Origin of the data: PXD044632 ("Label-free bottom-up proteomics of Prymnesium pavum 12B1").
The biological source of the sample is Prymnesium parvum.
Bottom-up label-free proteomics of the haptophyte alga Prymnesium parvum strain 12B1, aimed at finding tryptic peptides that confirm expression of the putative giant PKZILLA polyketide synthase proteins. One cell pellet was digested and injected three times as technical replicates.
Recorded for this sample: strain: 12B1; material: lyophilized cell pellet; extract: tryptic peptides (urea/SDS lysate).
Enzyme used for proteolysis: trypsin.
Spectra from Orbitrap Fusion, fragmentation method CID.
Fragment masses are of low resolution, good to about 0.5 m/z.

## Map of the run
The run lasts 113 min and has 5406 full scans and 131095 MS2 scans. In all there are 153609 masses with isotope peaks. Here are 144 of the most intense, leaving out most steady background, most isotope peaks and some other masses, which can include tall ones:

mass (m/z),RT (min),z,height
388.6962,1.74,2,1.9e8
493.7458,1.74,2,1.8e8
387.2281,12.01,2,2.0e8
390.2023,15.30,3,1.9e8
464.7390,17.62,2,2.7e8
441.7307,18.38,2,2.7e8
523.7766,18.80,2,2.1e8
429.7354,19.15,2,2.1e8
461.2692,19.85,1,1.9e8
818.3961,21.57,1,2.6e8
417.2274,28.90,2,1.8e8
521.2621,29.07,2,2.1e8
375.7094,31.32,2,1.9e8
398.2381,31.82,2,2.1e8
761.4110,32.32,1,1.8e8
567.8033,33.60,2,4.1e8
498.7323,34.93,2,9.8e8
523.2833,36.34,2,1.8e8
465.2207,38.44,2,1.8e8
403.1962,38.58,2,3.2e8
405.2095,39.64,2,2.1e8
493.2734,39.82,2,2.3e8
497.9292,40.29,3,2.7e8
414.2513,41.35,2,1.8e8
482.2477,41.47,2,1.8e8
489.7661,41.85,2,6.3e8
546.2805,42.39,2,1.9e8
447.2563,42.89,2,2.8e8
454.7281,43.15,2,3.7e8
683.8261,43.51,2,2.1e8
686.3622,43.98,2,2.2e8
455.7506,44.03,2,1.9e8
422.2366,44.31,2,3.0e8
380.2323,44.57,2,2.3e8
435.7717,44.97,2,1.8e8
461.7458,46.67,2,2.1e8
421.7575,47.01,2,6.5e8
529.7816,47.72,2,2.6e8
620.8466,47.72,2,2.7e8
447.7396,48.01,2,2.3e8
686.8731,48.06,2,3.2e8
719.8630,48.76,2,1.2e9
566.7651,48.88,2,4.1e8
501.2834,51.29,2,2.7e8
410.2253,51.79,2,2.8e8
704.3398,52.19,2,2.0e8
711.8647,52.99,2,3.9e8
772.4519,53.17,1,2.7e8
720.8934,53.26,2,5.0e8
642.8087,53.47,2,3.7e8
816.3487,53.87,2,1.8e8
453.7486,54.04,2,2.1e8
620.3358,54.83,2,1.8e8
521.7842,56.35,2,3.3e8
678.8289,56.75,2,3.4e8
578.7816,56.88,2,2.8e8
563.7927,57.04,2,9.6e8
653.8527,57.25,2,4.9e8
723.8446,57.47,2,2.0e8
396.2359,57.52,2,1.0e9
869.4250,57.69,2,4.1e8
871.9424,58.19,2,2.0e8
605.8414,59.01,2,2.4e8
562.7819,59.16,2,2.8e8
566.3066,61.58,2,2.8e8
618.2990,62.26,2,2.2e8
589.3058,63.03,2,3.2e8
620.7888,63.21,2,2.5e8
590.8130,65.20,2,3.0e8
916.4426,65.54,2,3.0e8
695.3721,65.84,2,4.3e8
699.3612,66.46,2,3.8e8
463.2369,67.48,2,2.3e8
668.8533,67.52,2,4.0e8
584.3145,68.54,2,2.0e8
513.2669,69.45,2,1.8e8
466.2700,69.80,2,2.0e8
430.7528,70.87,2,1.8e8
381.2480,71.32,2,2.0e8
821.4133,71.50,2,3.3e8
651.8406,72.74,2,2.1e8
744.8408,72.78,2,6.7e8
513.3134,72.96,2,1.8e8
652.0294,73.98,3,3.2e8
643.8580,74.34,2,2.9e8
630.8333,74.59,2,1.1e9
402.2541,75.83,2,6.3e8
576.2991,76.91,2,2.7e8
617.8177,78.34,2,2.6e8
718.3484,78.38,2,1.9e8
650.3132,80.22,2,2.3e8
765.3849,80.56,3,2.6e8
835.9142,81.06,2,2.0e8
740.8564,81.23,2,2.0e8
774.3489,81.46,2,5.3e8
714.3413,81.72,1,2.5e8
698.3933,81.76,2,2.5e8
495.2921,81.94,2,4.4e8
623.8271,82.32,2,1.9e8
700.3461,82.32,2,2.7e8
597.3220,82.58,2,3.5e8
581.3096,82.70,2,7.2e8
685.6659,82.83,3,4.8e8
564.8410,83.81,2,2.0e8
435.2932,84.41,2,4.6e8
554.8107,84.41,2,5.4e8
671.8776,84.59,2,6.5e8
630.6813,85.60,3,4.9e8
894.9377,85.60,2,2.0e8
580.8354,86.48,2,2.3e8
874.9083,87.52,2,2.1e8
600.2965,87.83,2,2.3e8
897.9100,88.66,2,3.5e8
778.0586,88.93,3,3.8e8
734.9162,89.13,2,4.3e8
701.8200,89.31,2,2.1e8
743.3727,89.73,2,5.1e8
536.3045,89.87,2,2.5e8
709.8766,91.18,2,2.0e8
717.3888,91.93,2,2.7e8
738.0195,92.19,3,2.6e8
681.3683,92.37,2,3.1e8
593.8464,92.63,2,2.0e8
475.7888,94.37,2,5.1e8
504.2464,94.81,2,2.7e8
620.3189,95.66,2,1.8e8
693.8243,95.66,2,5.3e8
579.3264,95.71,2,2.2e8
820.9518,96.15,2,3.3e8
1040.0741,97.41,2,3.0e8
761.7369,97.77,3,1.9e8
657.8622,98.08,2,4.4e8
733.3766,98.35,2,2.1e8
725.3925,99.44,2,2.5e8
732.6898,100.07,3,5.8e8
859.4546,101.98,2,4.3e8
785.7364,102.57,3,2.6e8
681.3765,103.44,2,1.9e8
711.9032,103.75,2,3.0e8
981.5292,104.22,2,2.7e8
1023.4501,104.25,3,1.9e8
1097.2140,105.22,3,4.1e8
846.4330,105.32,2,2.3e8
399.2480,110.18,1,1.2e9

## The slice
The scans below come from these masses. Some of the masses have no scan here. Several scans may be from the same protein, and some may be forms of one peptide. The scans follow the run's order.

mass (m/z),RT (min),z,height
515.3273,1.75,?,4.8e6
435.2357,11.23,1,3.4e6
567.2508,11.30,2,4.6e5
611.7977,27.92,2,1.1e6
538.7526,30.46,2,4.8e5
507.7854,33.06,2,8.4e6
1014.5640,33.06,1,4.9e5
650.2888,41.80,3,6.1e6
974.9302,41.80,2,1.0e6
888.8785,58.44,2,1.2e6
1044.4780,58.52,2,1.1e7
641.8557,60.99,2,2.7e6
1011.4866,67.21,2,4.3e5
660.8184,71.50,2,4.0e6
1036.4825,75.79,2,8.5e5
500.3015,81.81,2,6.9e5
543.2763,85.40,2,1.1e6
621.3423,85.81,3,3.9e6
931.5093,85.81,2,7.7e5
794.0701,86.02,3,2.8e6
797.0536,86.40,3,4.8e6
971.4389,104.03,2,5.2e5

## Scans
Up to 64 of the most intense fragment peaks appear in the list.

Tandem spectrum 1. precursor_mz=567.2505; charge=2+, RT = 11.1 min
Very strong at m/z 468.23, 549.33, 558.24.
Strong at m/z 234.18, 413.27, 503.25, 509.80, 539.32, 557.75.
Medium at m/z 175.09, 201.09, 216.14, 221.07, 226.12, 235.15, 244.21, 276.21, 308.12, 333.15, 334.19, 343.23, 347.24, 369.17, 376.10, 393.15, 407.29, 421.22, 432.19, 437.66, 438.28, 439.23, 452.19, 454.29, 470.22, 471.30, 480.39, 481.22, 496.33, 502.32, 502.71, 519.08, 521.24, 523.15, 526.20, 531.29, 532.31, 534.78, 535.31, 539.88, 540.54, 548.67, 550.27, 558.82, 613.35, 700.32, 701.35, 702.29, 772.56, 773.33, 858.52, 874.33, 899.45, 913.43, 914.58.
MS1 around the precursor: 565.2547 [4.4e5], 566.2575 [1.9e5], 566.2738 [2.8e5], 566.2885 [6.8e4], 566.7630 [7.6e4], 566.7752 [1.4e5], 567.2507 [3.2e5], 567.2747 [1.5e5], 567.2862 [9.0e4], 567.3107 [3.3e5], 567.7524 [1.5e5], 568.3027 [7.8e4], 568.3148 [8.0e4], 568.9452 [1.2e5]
What each peak is:
175.09 y1 +R
276.21 y2 +T
413.27 y3 +H
526.20 y4 +L
613.35 y5 +S
773.33 y6 +C[Carbamidomethyl]
437.66 y7(2+) +T
481.22 y8(2+) +S
509.80 y9(2+) +G
521.24 b5
858.52 b8 +SLH
343.23 b4-H2O
503.25 b5-H2O
333.15 a4
558.24 p-H2O(2+)
Matches:
1) DGSTC[Carbamidomethyl]SLHTR | very strong

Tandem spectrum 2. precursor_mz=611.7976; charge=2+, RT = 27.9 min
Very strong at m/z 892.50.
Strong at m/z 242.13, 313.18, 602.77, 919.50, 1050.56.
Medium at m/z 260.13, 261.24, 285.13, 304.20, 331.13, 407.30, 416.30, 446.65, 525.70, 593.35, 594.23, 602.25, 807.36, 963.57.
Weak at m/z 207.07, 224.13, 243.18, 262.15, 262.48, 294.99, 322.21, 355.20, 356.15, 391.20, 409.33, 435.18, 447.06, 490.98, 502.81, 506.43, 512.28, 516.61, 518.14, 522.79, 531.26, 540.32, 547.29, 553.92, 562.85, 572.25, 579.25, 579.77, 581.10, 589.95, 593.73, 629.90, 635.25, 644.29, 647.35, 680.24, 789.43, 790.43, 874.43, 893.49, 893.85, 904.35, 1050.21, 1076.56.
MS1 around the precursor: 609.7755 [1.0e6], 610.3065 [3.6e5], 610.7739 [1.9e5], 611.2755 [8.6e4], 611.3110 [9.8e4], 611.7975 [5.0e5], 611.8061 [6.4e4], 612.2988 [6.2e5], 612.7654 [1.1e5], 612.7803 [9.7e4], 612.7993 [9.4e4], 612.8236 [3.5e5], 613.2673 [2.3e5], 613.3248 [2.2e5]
What each peak is:
416.30 y4
579.25 y5 +Y
892.50 y8 +PDT
446.65 y8(2+)
963.57 y9 +A
1050.56 y10 +S
525.70 y10(2+)
260.13 b3 +TAS
331.13 b4 +A
644.29 b7 +PDT
807.36 b8 +Y
904.35 b9 +P
1076.56 b11 +AT
874.43 y8-H2O
242.13 b3-H2O
313.18 b4-H2O
789.43 b8-H2O
602.77 p-H2O(2+)
790.43 b8-H2O+i
893.49 y8+i
Matches:
1) TASAPDTYPATK | very strong

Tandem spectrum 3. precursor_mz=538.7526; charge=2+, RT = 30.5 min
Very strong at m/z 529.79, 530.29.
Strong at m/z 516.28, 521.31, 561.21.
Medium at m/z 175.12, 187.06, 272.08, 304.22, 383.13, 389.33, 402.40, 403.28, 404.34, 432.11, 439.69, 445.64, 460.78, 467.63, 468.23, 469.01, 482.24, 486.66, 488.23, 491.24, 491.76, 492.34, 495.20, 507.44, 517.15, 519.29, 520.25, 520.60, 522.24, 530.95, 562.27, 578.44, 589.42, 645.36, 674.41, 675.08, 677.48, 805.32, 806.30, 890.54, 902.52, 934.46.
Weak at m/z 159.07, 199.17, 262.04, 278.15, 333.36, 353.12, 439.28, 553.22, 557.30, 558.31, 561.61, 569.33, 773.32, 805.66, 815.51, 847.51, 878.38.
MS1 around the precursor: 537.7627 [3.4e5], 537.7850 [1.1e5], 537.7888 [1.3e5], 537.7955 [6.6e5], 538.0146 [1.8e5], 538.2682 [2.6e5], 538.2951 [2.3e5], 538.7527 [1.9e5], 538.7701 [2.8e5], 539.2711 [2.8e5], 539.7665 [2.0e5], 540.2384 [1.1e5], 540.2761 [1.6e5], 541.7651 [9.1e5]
What each peak is:
175.12 y1 +R
304.22 y2 +E
432.11 y3 +Q
561.21 y4 +E
674.41 y5 +I
805.32 y6 +M
934.46 y7 +E
467.63 y7(2+)
272.08 b3 +AAE
516.28 b5 +MI
645.36 b6 +E
773.32 b7 +Q
902.52 b8 +E
403.28 b4 or y6(2+)
529.79 p-H2O(2+)
Matches:
1) AAEMIEQER | very strong

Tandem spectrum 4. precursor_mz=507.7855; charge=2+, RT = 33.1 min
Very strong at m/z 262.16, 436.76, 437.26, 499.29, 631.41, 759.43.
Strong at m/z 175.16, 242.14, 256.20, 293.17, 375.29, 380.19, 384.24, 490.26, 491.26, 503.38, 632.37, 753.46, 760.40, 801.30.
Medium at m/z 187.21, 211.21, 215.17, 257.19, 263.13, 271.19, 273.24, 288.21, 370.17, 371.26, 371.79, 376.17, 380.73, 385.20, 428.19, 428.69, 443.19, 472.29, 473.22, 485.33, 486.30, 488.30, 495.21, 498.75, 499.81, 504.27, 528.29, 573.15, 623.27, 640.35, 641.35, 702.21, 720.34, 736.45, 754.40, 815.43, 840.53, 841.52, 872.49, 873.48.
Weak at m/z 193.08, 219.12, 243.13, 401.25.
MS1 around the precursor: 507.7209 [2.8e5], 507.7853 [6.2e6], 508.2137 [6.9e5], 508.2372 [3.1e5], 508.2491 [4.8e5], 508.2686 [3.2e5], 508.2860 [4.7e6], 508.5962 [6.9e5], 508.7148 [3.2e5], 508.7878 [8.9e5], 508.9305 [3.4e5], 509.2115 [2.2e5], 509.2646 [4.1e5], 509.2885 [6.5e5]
What each peak is:
175.16 y1 +R
262.16 y2 +S
375.29 y3 +L
503.38 y4 +Q
631.41 y5 +Q
759.43 y6 +Q
380.19 y6(2+)
872.49 y7 +L
436.76 y7(2+)
472.29 y8(2+) +A
256.20 b3 +AAL
384.24 b4 +Q
640.35 b6 +QQ
753.46 b7 +L
840.53 b8 +S
485.33 y4-H2O
486.30 y4-NH3
371.26 y6-H2O(2+)
495.21 b5-NH3
623.27 b6-NH3
736.45 b7-NH3
498.75 p-H2O(2+)
376.17 y3+i
385.20 b4+i
504.27 y4+i
632.37 y5+i
641.35 b6+i
754.40 b7+i
760.40 y6+i
841.52 b8+i
873.48 y7+i
Matches:
1) AALQQQLSR | very strong

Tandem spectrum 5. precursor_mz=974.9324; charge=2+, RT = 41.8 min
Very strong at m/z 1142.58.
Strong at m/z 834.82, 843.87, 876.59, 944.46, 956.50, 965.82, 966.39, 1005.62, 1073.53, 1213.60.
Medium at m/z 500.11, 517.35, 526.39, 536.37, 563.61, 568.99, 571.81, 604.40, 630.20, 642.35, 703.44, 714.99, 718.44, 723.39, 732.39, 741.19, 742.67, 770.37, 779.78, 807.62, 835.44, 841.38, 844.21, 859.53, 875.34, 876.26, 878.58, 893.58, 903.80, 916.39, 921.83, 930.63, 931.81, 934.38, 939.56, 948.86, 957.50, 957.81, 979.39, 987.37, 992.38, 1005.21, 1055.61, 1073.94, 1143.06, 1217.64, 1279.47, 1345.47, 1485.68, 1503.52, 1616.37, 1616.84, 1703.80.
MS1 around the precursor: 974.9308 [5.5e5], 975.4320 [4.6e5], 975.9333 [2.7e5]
What each peak is:
517.35 y5
604.40 y6 +S
732.39 y7 +Q
876.59 y9 +GS
1005.62 y10 +E
1142.58 y11 +H
571.81 y11(2+)
1213.60 y12 +A
714.99 y14(2+) +SQ
779.78 y15(2+) +E
807.62 b7
944.46 b8 +H
1073.53 b9 +E
1217.64 b11 +GS
1345.47 b12 +Q
1503.52 b14 +SA
1616.84 b15 +L
1703.80 b16 +S
859.53 y9-NH3
770.37 y15-H2O(2+)
718.44 b6-H2O
1055.61 b9-H2O
1485.68 b14-H2O
916.39 a8
966.39 p-H2O(2+)
Matches:
1) FDEESQAHEGSQSALSAR | very strong

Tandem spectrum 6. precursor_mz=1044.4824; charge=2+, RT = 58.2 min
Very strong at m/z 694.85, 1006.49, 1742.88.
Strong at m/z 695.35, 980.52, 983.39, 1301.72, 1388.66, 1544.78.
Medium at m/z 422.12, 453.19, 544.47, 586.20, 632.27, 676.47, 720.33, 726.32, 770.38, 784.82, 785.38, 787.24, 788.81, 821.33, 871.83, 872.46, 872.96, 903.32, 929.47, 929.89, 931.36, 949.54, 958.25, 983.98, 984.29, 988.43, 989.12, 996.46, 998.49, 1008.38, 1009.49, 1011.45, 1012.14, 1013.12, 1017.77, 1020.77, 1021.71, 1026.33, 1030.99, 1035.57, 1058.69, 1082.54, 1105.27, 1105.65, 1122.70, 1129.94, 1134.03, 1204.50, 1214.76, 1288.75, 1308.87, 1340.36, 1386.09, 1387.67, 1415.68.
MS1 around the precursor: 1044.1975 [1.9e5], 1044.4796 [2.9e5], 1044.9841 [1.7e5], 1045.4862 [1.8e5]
What each peak is:
949.54 y9
1006.49 y10 +G
1105.65 y11 +V
1204.50 y12 +V
1301.72 y13 +P
1415.68 y14 +N
1544.78 y15 +E
787.24 b9
983.39 b11 +PV
1082.54 b12 +V
931.36 y9-H2O
988.43 y10-H2O
770.38 b9-NH3
1035.57 p-H2O(2+)
Matches:
1) SDGAAAAENPVVGPM[Oxidation]VSTADGR | strong

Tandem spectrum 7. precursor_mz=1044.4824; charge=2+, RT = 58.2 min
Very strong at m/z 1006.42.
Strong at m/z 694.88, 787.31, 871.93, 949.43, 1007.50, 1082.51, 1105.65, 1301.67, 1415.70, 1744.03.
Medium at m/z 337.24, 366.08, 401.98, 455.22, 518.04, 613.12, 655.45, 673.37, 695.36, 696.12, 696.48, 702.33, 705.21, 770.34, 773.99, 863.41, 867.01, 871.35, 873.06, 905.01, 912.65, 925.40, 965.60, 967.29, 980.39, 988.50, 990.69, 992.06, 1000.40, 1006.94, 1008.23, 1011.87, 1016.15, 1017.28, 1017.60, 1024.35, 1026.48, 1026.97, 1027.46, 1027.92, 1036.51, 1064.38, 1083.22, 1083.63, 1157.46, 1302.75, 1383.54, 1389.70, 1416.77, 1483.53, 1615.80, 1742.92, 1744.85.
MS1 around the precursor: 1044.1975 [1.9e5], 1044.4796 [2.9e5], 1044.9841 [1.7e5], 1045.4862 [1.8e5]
The same precursor as scan 6 and at about the same time. Shared peaks include that scan's b9, b12, y9, y10, y11, y13 and y14.
What each peak is:
705.21 y7
949.43 y9 +PM[Oxidation]
1006.42 y10 +G
1105.65 y11 +V
1301.67 y13 +PV
1415.70 y14 +N
1615.80 y16 +AE
673.37 b8
787.31 b9 +N
1082.51 b12 +PVV
1383.54 b15 +GPM[Oxidation]
988.50 y10-H2O
992.06 y21-H2O(2+)
455.22 b6-H2O
770.34 b9-NH3
1302.75 y13+i
1416.77 y14+i
Matches:
1) SDGAAAAENPVVGPM[Oxidation]VSTADGR | strong

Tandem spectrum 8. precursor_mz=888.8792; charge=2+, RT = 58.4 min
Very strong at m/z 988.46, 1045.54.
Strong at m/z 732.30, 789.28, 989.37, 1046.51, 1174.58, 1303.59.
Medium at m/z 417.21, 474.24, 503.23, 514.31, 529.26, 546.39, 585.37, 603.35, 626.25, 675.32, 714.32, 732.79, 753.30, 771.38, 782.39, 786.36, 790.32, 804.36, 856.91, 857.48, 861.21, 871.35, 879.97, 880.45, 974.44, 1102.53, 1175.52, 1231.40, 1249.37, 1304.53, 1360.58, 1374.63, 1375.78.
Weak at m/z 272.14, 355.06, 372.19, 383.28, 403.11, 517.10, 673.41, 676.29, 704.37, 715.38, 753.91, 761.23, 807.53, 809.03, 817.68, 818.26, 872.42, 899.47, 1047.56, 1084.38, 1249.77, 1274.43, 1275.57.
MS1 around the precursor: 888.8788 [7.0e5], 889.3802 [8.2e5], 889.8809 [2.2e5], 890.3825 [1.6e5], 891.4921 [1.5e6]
What each peak is:
417.21 y3 +LER
546.39 y4 +E
675.32 y5 +E
804.36 y6 +E
988.46 y8 +PS
1045.54 y9 +G
1174.58 y10 +E
1303.59 y11 +E
1374.63 y12 +A
753.30 y13(2+) +M
272.14 b3 +AAE
403.11 b4 +M
474.24 b5 +A
603.35 b6 +E
732.30 b7 +E
789.28 b8 +G
1102.53 b11 +PSE
1231.40 b12 +E
1360.58 b13 +E
529.26 y4-NH3
786.36 y6-H2O
585.37 b6-H2O
714.32 b7-H2O
771.38 b8-H2O
1084.38 b11-H2O
704.37 a7
879.97 p-H2O(2+)
676.29 y5+i
715.38 b7-H2O+i
790.32 b8+i
989.37 y8+i
1046.51 y9+i
1175.52 y10+i
1304.53 y11+i
1375.78 y12+i
Matches:
1) AAEMAEEGPSEEELER | very strong

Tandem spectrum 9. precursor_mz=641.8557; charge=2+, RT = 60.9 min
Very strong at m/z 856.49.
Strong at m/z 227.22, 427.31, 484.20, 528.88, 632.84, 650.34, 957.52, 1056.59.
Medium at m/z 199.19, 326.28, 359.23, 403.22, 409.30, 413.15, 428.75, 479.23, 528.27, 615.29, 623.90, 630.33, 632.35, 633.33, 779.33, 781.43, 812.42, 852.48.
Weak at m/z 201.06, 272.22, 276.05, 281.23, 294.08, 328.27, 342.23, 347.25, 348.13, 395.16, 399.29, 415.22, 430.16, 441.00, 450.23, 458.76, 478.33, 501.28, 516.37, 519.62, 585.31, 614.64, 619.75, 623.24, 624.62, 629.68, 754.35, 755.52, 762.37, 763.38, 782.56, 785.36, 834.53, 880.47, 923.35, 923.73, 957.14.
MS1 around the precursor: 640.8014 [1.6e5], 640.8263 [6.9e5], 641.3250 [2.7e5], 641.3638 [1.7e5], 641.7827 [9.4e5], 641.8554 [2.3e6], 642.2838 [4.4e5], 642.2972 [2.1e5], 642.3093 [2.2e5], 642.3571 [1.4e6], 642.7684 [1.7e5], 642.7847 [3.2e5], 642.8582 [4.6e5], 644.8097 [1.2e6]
What each peak is:
403.22 y3 +NNR
516.37 y4 +L
630.33 y5 +N
856.49 y7 +PE
428.75 y7(2+)
957.52 y8 +T
479.23 y8(2+)
1056.59 y9 +V
528.88 y9(2+)
585.31 y10(2+) +L
227.22 b2 +IL
326.28 b3 +V
427.31 b4 +T
880.47 b8
272.22 y2-NH3
409.30 b4-H2O
199.19 a2
399.29 a4
632.84 p-H2O(2+)
Matches:
1) ILVTPENLNNR | very strong

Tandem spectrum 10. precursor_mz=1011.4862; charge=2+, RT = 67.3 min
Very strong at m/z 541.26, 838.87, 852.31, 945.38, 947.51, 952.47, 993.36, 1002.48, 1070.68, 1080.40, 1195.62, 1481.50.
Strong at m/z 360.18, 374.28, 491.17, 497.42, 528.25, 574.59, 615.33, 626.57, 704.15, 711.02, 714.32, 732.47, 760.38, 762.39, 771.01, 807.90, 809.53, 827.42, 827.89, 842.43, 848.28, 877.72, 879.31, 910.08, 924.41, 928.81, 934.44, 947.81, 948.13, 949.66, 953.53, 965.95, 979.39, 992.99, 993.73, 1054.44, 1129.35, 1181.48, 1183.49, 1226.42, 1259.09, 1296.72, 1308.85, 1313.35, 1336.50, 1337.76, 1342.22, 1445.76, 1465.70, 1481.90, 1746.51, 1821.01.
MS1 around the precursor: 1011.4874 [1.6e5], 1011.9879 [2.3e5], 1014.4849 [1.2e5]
What each peak is:
541.26 y5
952.47 y9
1080.40 y10 +Q
1195.62 y11 +D
1308.85 y12 +L
528.25 b5
714.32 b7 +GE
827.42 b8 +L
1070.68 b10 +DQ
1296.72 b12 +PE
1481.50 b14 +GQ
809.53 b8-H2O
924.41 b9-H2O
1336.50 b13-NH3
1002.48 p-H2O(2+)
953.53 y9+i
Matches:
1) AEVEVGELDQPEGQPATPR | strong

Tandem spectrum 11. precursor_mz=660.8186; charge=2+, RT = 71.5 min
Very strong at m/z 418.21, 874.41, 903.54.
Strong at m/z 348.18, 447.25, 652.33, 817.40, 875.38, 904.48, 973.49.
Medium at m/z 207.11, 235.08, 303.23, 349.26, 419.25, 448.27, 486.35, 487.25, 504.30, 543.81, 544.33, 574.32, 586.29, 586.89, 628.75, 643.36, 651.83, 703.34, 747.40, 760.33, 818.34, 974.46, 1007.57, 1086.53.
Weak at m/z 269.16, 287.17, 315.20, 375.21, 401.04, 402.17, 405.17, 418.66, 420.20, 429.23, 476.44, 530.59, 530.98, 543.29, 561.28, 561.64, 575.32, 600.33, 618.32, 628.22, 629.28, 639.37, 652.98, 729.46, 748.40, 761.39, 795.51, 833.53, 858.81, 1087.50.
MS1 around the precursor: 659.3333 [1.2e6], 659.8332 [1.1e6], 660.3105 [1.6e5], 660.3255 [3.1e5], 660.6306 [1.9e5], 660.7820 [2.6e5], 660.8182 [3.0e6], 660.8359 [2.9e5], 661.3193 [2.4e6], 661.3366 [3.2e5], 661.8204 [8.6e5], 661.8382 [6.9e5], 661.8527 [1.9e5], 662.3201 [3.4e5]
What each peak is:
418.21 y4
574.32 y5 +R
703.34 y6 +E
760.33 y7 +G
817.40 y8 +G
874.41 y9 +G
973.49 y10 +V
1086.53 y11 +L
543.81 y11(2+)
235.08 b2 +SF
348.18 b3 +L
447.25 b4 +V
504.30 b5 +G
561.28 b6 +G
618.32 b7 +G
747.40 b8 +E
903.54 b9 +R
586.29 b12(2+) +PGN
303.23 y3-H2O
429.23 b4-H2O
486.35 b5-H2O
543.29 b6-H2O
600.33 b7-H2O
729.46 b8-H2O
207.11 a2
476.44 a5
651.83 p-H2O(2+)
448.27 b4+i
575.32 y5+i
748.40 b8+i
761.39 y7+i
818.34 y8+i
875.38 y9+i
904.48 b9+i
974.46 y10+i
1087.50 y11+i
Matches:
1) SFLVGGGERPGNM | very strong

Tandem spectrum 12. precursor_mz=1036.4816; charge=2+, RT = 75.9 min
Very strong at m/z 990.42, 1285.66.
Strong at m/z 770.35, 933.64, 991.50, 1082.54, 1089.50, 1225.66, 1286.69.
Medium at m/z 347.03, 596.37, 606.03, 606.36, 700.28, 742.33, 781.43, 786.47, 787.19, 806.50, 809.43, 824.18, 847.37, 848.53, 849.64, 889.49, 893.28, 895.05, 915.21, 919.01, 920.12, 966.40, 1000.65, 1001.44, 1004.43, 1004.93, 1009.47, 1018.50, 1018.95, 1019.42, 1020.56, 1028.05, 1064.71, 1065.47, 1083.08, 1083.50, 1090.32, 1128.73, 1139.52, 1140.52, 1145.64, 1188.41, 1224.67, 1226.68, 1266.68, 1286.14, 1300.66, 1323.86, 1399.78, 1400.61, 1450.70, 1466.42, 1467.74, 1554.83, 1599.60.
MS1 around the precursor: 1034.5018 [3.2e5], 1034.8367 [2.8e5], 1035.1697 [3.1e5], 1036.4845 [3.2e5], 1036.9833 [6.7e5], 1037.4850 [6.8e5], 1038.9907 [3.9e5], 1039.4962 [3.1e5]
Compared with scan 6, the neutral mass is about 16.00 Da lighter. Shared peaks include that scan's b9 and b12. Moved by the same mass: that scan's y9 to 933.64, y10 to 990.42, y11 to 1089.50, y13 to 1285.66, y14 to 1399.78.
What each peak is:
347.03 y3 +DGR
606.36 y6 +STA
933.64 y9 +PMV
990.42 y10 +G
1089.50 y11 +V
1285.66 y13 +PV
1399.78 y14 +N
700.28 y14(2+)
787.19 b9
1082.54 b12 +PVV
1139.52 b13 +G
770.35 b9-NH3
966.40 b11-NH3
991.50 y10+i
1090.32 y11+i
1140.52 b13+i
1400.61 y14+i
Matches:
1) SDGAAAAENPVVGPMVSTADGR | strong

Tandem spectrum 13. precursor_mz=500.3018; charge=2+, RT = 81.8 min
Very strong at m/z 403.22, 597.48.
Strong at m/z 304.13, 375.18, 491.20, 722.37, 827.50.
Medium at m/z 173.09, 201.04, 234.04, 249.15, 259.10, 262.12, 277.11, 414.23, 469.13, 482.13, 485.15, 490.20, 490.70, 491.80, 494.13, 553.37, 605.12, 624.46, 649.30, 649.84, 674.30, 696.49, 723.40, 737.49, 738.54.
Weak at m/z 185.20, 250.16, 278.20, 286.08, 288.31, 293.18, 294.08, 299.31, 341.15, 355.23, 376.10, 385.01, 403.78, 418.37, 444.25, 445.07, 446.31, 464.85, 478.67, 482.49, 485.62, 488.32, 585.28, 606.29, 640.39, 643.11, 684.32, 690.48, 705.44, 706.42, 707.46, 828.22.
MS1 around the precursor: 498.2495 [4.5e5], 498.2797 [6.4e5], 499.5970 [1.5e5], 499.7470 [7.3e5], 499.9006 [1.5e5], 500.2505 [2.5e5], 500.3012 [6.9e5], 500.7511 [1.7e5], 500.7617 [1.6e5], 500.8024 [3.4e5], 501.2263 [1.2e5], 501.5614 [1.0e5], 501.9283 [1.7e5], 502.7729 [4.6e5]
What each peak is:
288.31 y2 +LR
597.48 y5 +PLV
696.49 y6 +V
827.50 y7 +M
414.23 y7(2+)
173.09 b2 +TA
304.13 b3 +M
403.22 b4 +V
286.08 b3-H2O
375.18 a4
491.20 p-H2O(2+)
Matches:
1) TAMVPLVLR | strong

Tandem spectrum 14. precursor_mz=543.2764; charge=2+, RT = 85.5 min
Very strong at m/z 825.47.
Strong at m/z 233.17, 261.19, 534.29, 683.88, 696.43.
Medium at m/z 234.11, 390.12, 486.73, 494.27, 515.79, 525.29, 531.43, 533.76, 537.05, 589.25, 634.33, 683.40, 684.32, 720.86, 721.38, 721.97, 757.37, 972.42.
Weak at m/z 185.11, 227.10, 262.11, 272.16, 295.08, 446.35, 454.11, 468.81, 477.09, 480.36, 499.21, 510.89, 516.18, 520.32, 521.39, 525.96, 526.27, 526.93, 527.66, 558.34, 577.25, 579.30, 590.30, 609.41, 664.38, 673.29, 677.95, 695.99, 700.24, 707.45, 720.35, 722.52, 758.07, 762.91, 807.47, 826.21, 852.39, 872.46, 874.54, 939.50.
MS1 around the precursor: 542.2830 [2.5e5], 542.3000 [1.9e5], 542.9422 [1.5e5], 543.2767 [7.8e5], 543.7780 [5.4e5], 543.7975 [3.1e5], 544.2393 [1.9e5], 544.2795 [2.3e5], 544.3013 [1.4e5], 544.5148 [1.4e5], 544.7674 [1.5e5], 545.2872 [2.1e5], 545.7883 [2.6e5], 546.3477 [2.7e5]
What each peak is:
494.27 y4
609.41 y5 +D
696.43 y6 +S
825.47 y7 +E
972.42 y8 +F
261.19 b2 +LF
390.12 b3 +E
852.39 b7
939.50 b8 +S
721.38 b6-H2O
233.17 a2
534.29 p-H2O(2+)
Matches:
1) LFESDFLSK | very strong

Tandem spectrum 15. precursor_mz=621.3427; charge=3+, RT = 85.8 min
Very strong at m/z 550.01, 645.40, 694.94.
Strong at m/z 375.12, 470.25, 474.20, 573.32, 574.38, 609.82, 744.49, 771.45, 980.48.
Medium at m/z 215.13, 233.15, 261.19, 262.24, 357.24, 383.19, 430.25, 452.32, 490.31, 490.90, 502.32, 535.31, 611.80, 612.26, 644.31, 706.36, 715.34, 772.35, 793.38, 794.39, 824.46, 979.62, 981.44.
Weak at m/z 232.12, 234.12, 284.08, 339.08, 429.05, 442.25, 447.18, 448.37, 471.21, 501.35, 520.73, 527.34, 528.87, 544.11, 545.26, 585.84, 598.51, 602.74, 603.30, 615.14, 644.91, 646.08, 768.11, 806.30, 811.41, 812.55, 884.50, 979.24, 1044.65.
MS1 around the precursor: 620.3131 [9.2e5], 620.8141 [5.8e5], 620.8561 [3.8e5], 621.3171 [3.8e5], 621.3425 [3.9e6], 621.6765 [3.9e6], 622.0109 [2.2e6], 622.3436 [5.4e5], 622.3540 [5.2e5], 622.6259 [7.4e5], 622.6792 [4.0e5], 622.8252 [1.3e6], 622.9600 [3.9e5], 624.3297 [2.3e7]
What each peak is:
284.08 y2 +HK
527.34 y5 +TAA
383.19 y11(3+)
609.82 y12(2+) +A
645.40 y13(2+) +A
694.94 y14(2+) +V
744.49 y15(2+) +V
824.46 y16(2+) +C[Carbamidomethyl]
550.01 y16(3+)
215.13 b2 +DV
375.12 b3 +C[Carbamidomethyl]
474.20 b4 +V
573.32 b5 +V
644.31 b6 +A
715.34 b7 +A
612.26 b12(2+)
794.39 b8-H2O
Matches:
1) DVC[Carbamidomethyl]VVAAPTPLVLTAAHK | very strong

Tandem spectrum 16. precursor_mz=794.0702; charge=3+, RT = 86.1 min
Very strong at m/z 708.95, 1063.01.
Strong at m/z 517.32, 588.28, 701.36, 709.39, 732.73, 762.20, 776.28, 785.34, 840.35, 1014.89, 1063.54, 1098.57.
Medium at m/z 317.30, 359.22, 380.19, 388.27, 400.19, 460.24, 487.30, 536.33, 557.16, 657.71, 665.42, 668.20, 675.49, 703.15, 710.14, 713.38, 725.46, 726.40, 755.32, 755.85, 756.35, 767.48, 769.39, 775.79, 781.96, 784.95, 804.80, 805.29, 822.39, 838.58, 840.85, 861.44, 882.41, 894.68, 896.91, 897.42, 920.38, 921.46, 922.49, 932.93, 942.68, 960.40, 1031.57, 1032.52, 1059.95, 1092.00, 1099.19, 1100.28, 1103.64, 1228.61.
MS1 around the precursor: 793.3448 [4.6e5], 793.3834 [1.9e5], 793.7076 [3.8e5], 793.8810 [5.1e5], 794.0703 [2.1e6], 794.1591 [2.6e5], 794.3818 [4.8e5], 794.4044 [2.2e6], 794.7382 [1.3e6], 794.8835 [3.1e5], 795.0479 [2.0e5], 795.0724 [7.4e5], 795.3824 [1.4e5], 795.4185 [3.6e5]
What each peak is:
317.30 y3 +AAR
388.27 y4 +A
517.32 y5 +E
588.28 y6 +A
701.36 y7 +L
1031.57 y10 +C[Carbamidomethyl]GL
1014.89 y19(2+)
1063.01 y20(2+) +P
709.39 y20(3+)
1098.57 y21(2+) +A
732.73 y21(3+)
675.49 b13(2+)
755.32 b14(2+) +C[Carbamidomethyl]
840.35 b16(2+) +GL
896.91 b17(2+) +L
932.93 b18(2+) +A
1103.64 b22(2+)
Matches:
1) LAAPPAEVHTAYQC[Carbamidomethyl]GLLAEAAAR | very strong

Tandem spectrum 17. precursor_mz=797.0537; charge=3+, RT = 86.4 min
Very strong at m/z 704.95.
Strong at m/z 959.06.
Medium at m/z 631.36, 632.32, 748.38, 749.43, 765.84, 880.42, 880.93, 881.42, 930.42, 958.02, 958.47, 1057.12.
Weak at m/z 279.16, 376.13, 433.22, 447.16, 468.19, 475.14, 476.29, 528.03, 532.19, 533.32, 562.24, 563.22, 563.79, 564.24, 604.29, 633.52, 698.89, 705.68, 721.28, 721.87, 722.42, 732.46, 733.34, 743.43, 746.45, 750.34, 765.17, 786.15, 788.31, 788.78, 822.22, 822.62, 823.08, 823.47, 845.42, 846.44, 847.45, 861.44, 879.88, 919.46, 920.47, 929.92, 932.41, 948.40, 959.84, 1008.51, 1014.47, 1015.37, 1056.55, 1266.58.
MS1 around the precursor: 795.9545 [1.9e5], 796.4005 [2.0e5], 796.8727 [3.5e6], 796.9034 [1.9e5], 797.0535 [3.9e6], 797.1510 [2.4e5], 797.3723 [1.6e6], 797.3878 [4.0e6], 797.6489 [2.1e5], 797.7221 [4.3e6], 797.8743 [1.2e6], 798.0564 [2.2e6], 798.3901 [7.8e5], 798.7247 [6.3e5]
What each peak is:
765.17 y14(2+)
880.42 y16(2+) +DD
958.47 y18(2+) +GV
475.14 b4
532.19 b5 +G
631.36 b6 +V
930.42 b9-H2O
447.16 a4
533.32 b5+i
Matches:
1) YDPVGVDDSPAFRPQAAPMSLR | strong

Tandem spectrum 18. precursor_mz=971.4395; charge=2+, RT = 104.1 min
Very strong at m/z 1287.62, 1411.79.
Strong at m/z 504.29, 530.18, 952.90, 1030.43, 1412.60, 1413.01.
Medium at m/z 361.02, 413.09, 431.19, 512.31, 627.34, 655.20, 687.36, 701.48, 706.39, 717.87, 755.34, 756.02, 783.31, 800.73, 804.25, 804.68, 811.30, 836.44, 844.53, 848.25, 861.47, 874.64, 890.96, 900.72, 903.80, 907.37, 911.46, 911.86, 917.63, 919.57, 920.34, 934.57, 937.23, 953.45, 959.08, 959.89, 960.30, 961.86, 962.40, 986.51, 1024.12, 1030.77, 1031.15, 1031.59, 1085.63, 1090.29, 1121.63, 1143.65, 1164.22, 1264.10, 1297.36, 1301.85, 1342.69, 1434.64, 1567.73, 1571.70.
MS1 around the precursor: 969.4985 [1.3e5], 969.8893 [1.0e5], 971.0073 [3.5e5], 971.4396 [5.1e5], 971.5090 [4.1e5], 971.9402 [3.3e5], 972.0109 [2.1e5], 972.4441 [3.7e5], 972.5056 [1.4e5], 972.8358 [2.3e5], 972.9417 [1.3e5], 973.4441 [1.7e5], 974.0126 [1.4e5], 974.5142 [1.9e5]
What each peak is:
804.25 y7
919.57 y8 +D
1287.62 y12
1434.64 y13 +F
717.87 y13(2+)
655.20 b5
1342.69 b12
1571.70 b14 +TQ
361.02 b3-H2O
627.34 a5
962.40 p-H2O(2+)
Matches:
1) AC[Carbamidomethyl]FEFPDGVDFGTQPVR | strong

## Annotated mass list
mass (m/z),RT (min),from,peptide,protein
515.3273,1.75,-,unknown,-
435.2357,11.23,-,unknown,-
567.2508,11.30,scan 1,DGSTC[Carbamidomethyl]SLHTR,"Altered inheritance of mitochondria protein 24, mitochondrial (A0AB34J4T9)"
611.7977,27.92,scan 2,TASAPDTYPATK,TLDc domain-containing protein (A0AB34II52)
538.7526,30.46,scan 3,AAEMIEQER,EF-hand domain-containing protein (A0AB34II28)
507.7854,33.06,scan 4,AALQQQLSR,Sey1/RHD3-like three-helix bundle domain-containing protein (A0AB34JUQ3)
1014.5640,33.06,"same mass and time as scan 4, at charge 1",AALQQQLSR,Sey1/RHD3-like three-helix bundle domain-containing protein (A0AB34JUQ3)
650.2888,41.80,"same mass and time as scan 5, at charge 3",FDEESQAHEGSQSALSAR,Sey1/RHD3-like three-helix bundle domain-containing protein (A0AB34JUQ3)
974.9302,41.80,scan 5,FDEESQAHEGSQSALSAR,Sey1/RHD3-like three-helix bundle domain-containing protein (A0AB34JUQ3)
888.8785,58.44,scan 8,AAEMAEEGPSEEELER,Uncharacterized protein (A0AB34IVP7)
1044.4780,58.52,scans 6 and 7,SDGAAAAENPVVGPM[Oxidation]VSTADGR,"Altered inheritance of mitochondria protein 24, mitochondrial (A0AB34J4T9)"
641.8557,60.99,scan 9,ILVTPENLNNR,Uncharacterized protein (A0AB34IVP7)
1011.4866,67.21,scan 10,AEVEVGELDQPEGQPATPR,EF-hand domain-containing protein (A0AB34II28)
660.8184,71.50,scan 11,SFLVGGGERPGNM,"Altered inheritance of mitochondria protein 24, mitochondrial (A0AB34J4T9)"
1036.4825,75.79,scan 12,SDGAAAAENPVVGPMVSTADGR,"Altered inheritance of mitochondria protein 24, mitochondrial (A0AB34J4T9)"
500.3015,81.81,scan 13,TAMVPLVLR,EF-hand domain-containing protein (A0AB34II28)
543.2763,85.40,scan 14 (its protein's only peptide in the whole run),LFESDFLSK,Cyclic nucleotide-binding domain-containing protein (A0AB34JVT6) (rests on one peptide)
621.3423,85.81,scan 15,DVC[Carbamidomethyl]VVAAPTPLVLTAAHK,Sey1/RHD3-like three-helix bundle domain-containing protein (A0AB34JUQ3)
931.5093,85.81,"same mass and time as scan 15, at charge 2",DVC[Carbamidomethyl]VVAAPTPLVLTAAHK,Sey1/RHD3-like three-helix bundle domain-containing protein (A0AB34JUQ3)
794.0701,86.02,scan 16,LAAPPAEVHTAYQC[Carbamidomethyl]GLLAEAAAR,Sey1/RHD3-like three-helix bundle domain-containing protein (A0AB34JUQ3)
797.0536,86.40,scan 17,YDPVGVDDSPAFRPQAAPMSLR,Sey1/RHD3-like three-helix bundle domain-containing protein (A0AB34JUQ3)
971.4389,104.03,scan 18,AC[Carbamidomethyl]FEFPDGVDFGTQPVR,EF-hand domain-containing protein (A0AB34II28)

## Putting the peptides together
- Scans 1, 6, 7, 11 and 12: 3 peptides of Altered inheritance of mitochondria protein 24, mitochondrial (AB1Y20_005680, A0AB34J4T9). These scans cover residues 127-148, 293-302 and 371-383 of its 383 residues.
- Scans 3, 10, 13 and 18: 4 peptides of EF-hand domain-containing protein (AB1Y20_012509, A0AB34II28). These scans cover residues 192-208, 1322-1330, 1866-1884 and 3095-3103 of its 4717 residues.
- Scans 4, 5, 15, 16 and 17: 5 peptides of Sey1/RHD3-like three-helix bundle domain-containing protein (AB1Y20_020483, A0AB34JUQ3). These scans cover residues 64-81, 245-267, 303-329 and 450-471 of its 496 residues.
- Scans 8 and 9: 2 peptides of Uncharacterized protein (AB1Y20_007723, A0AB34IVP7). These scans cover residues 239-254 and 312-322 of its 425 residues.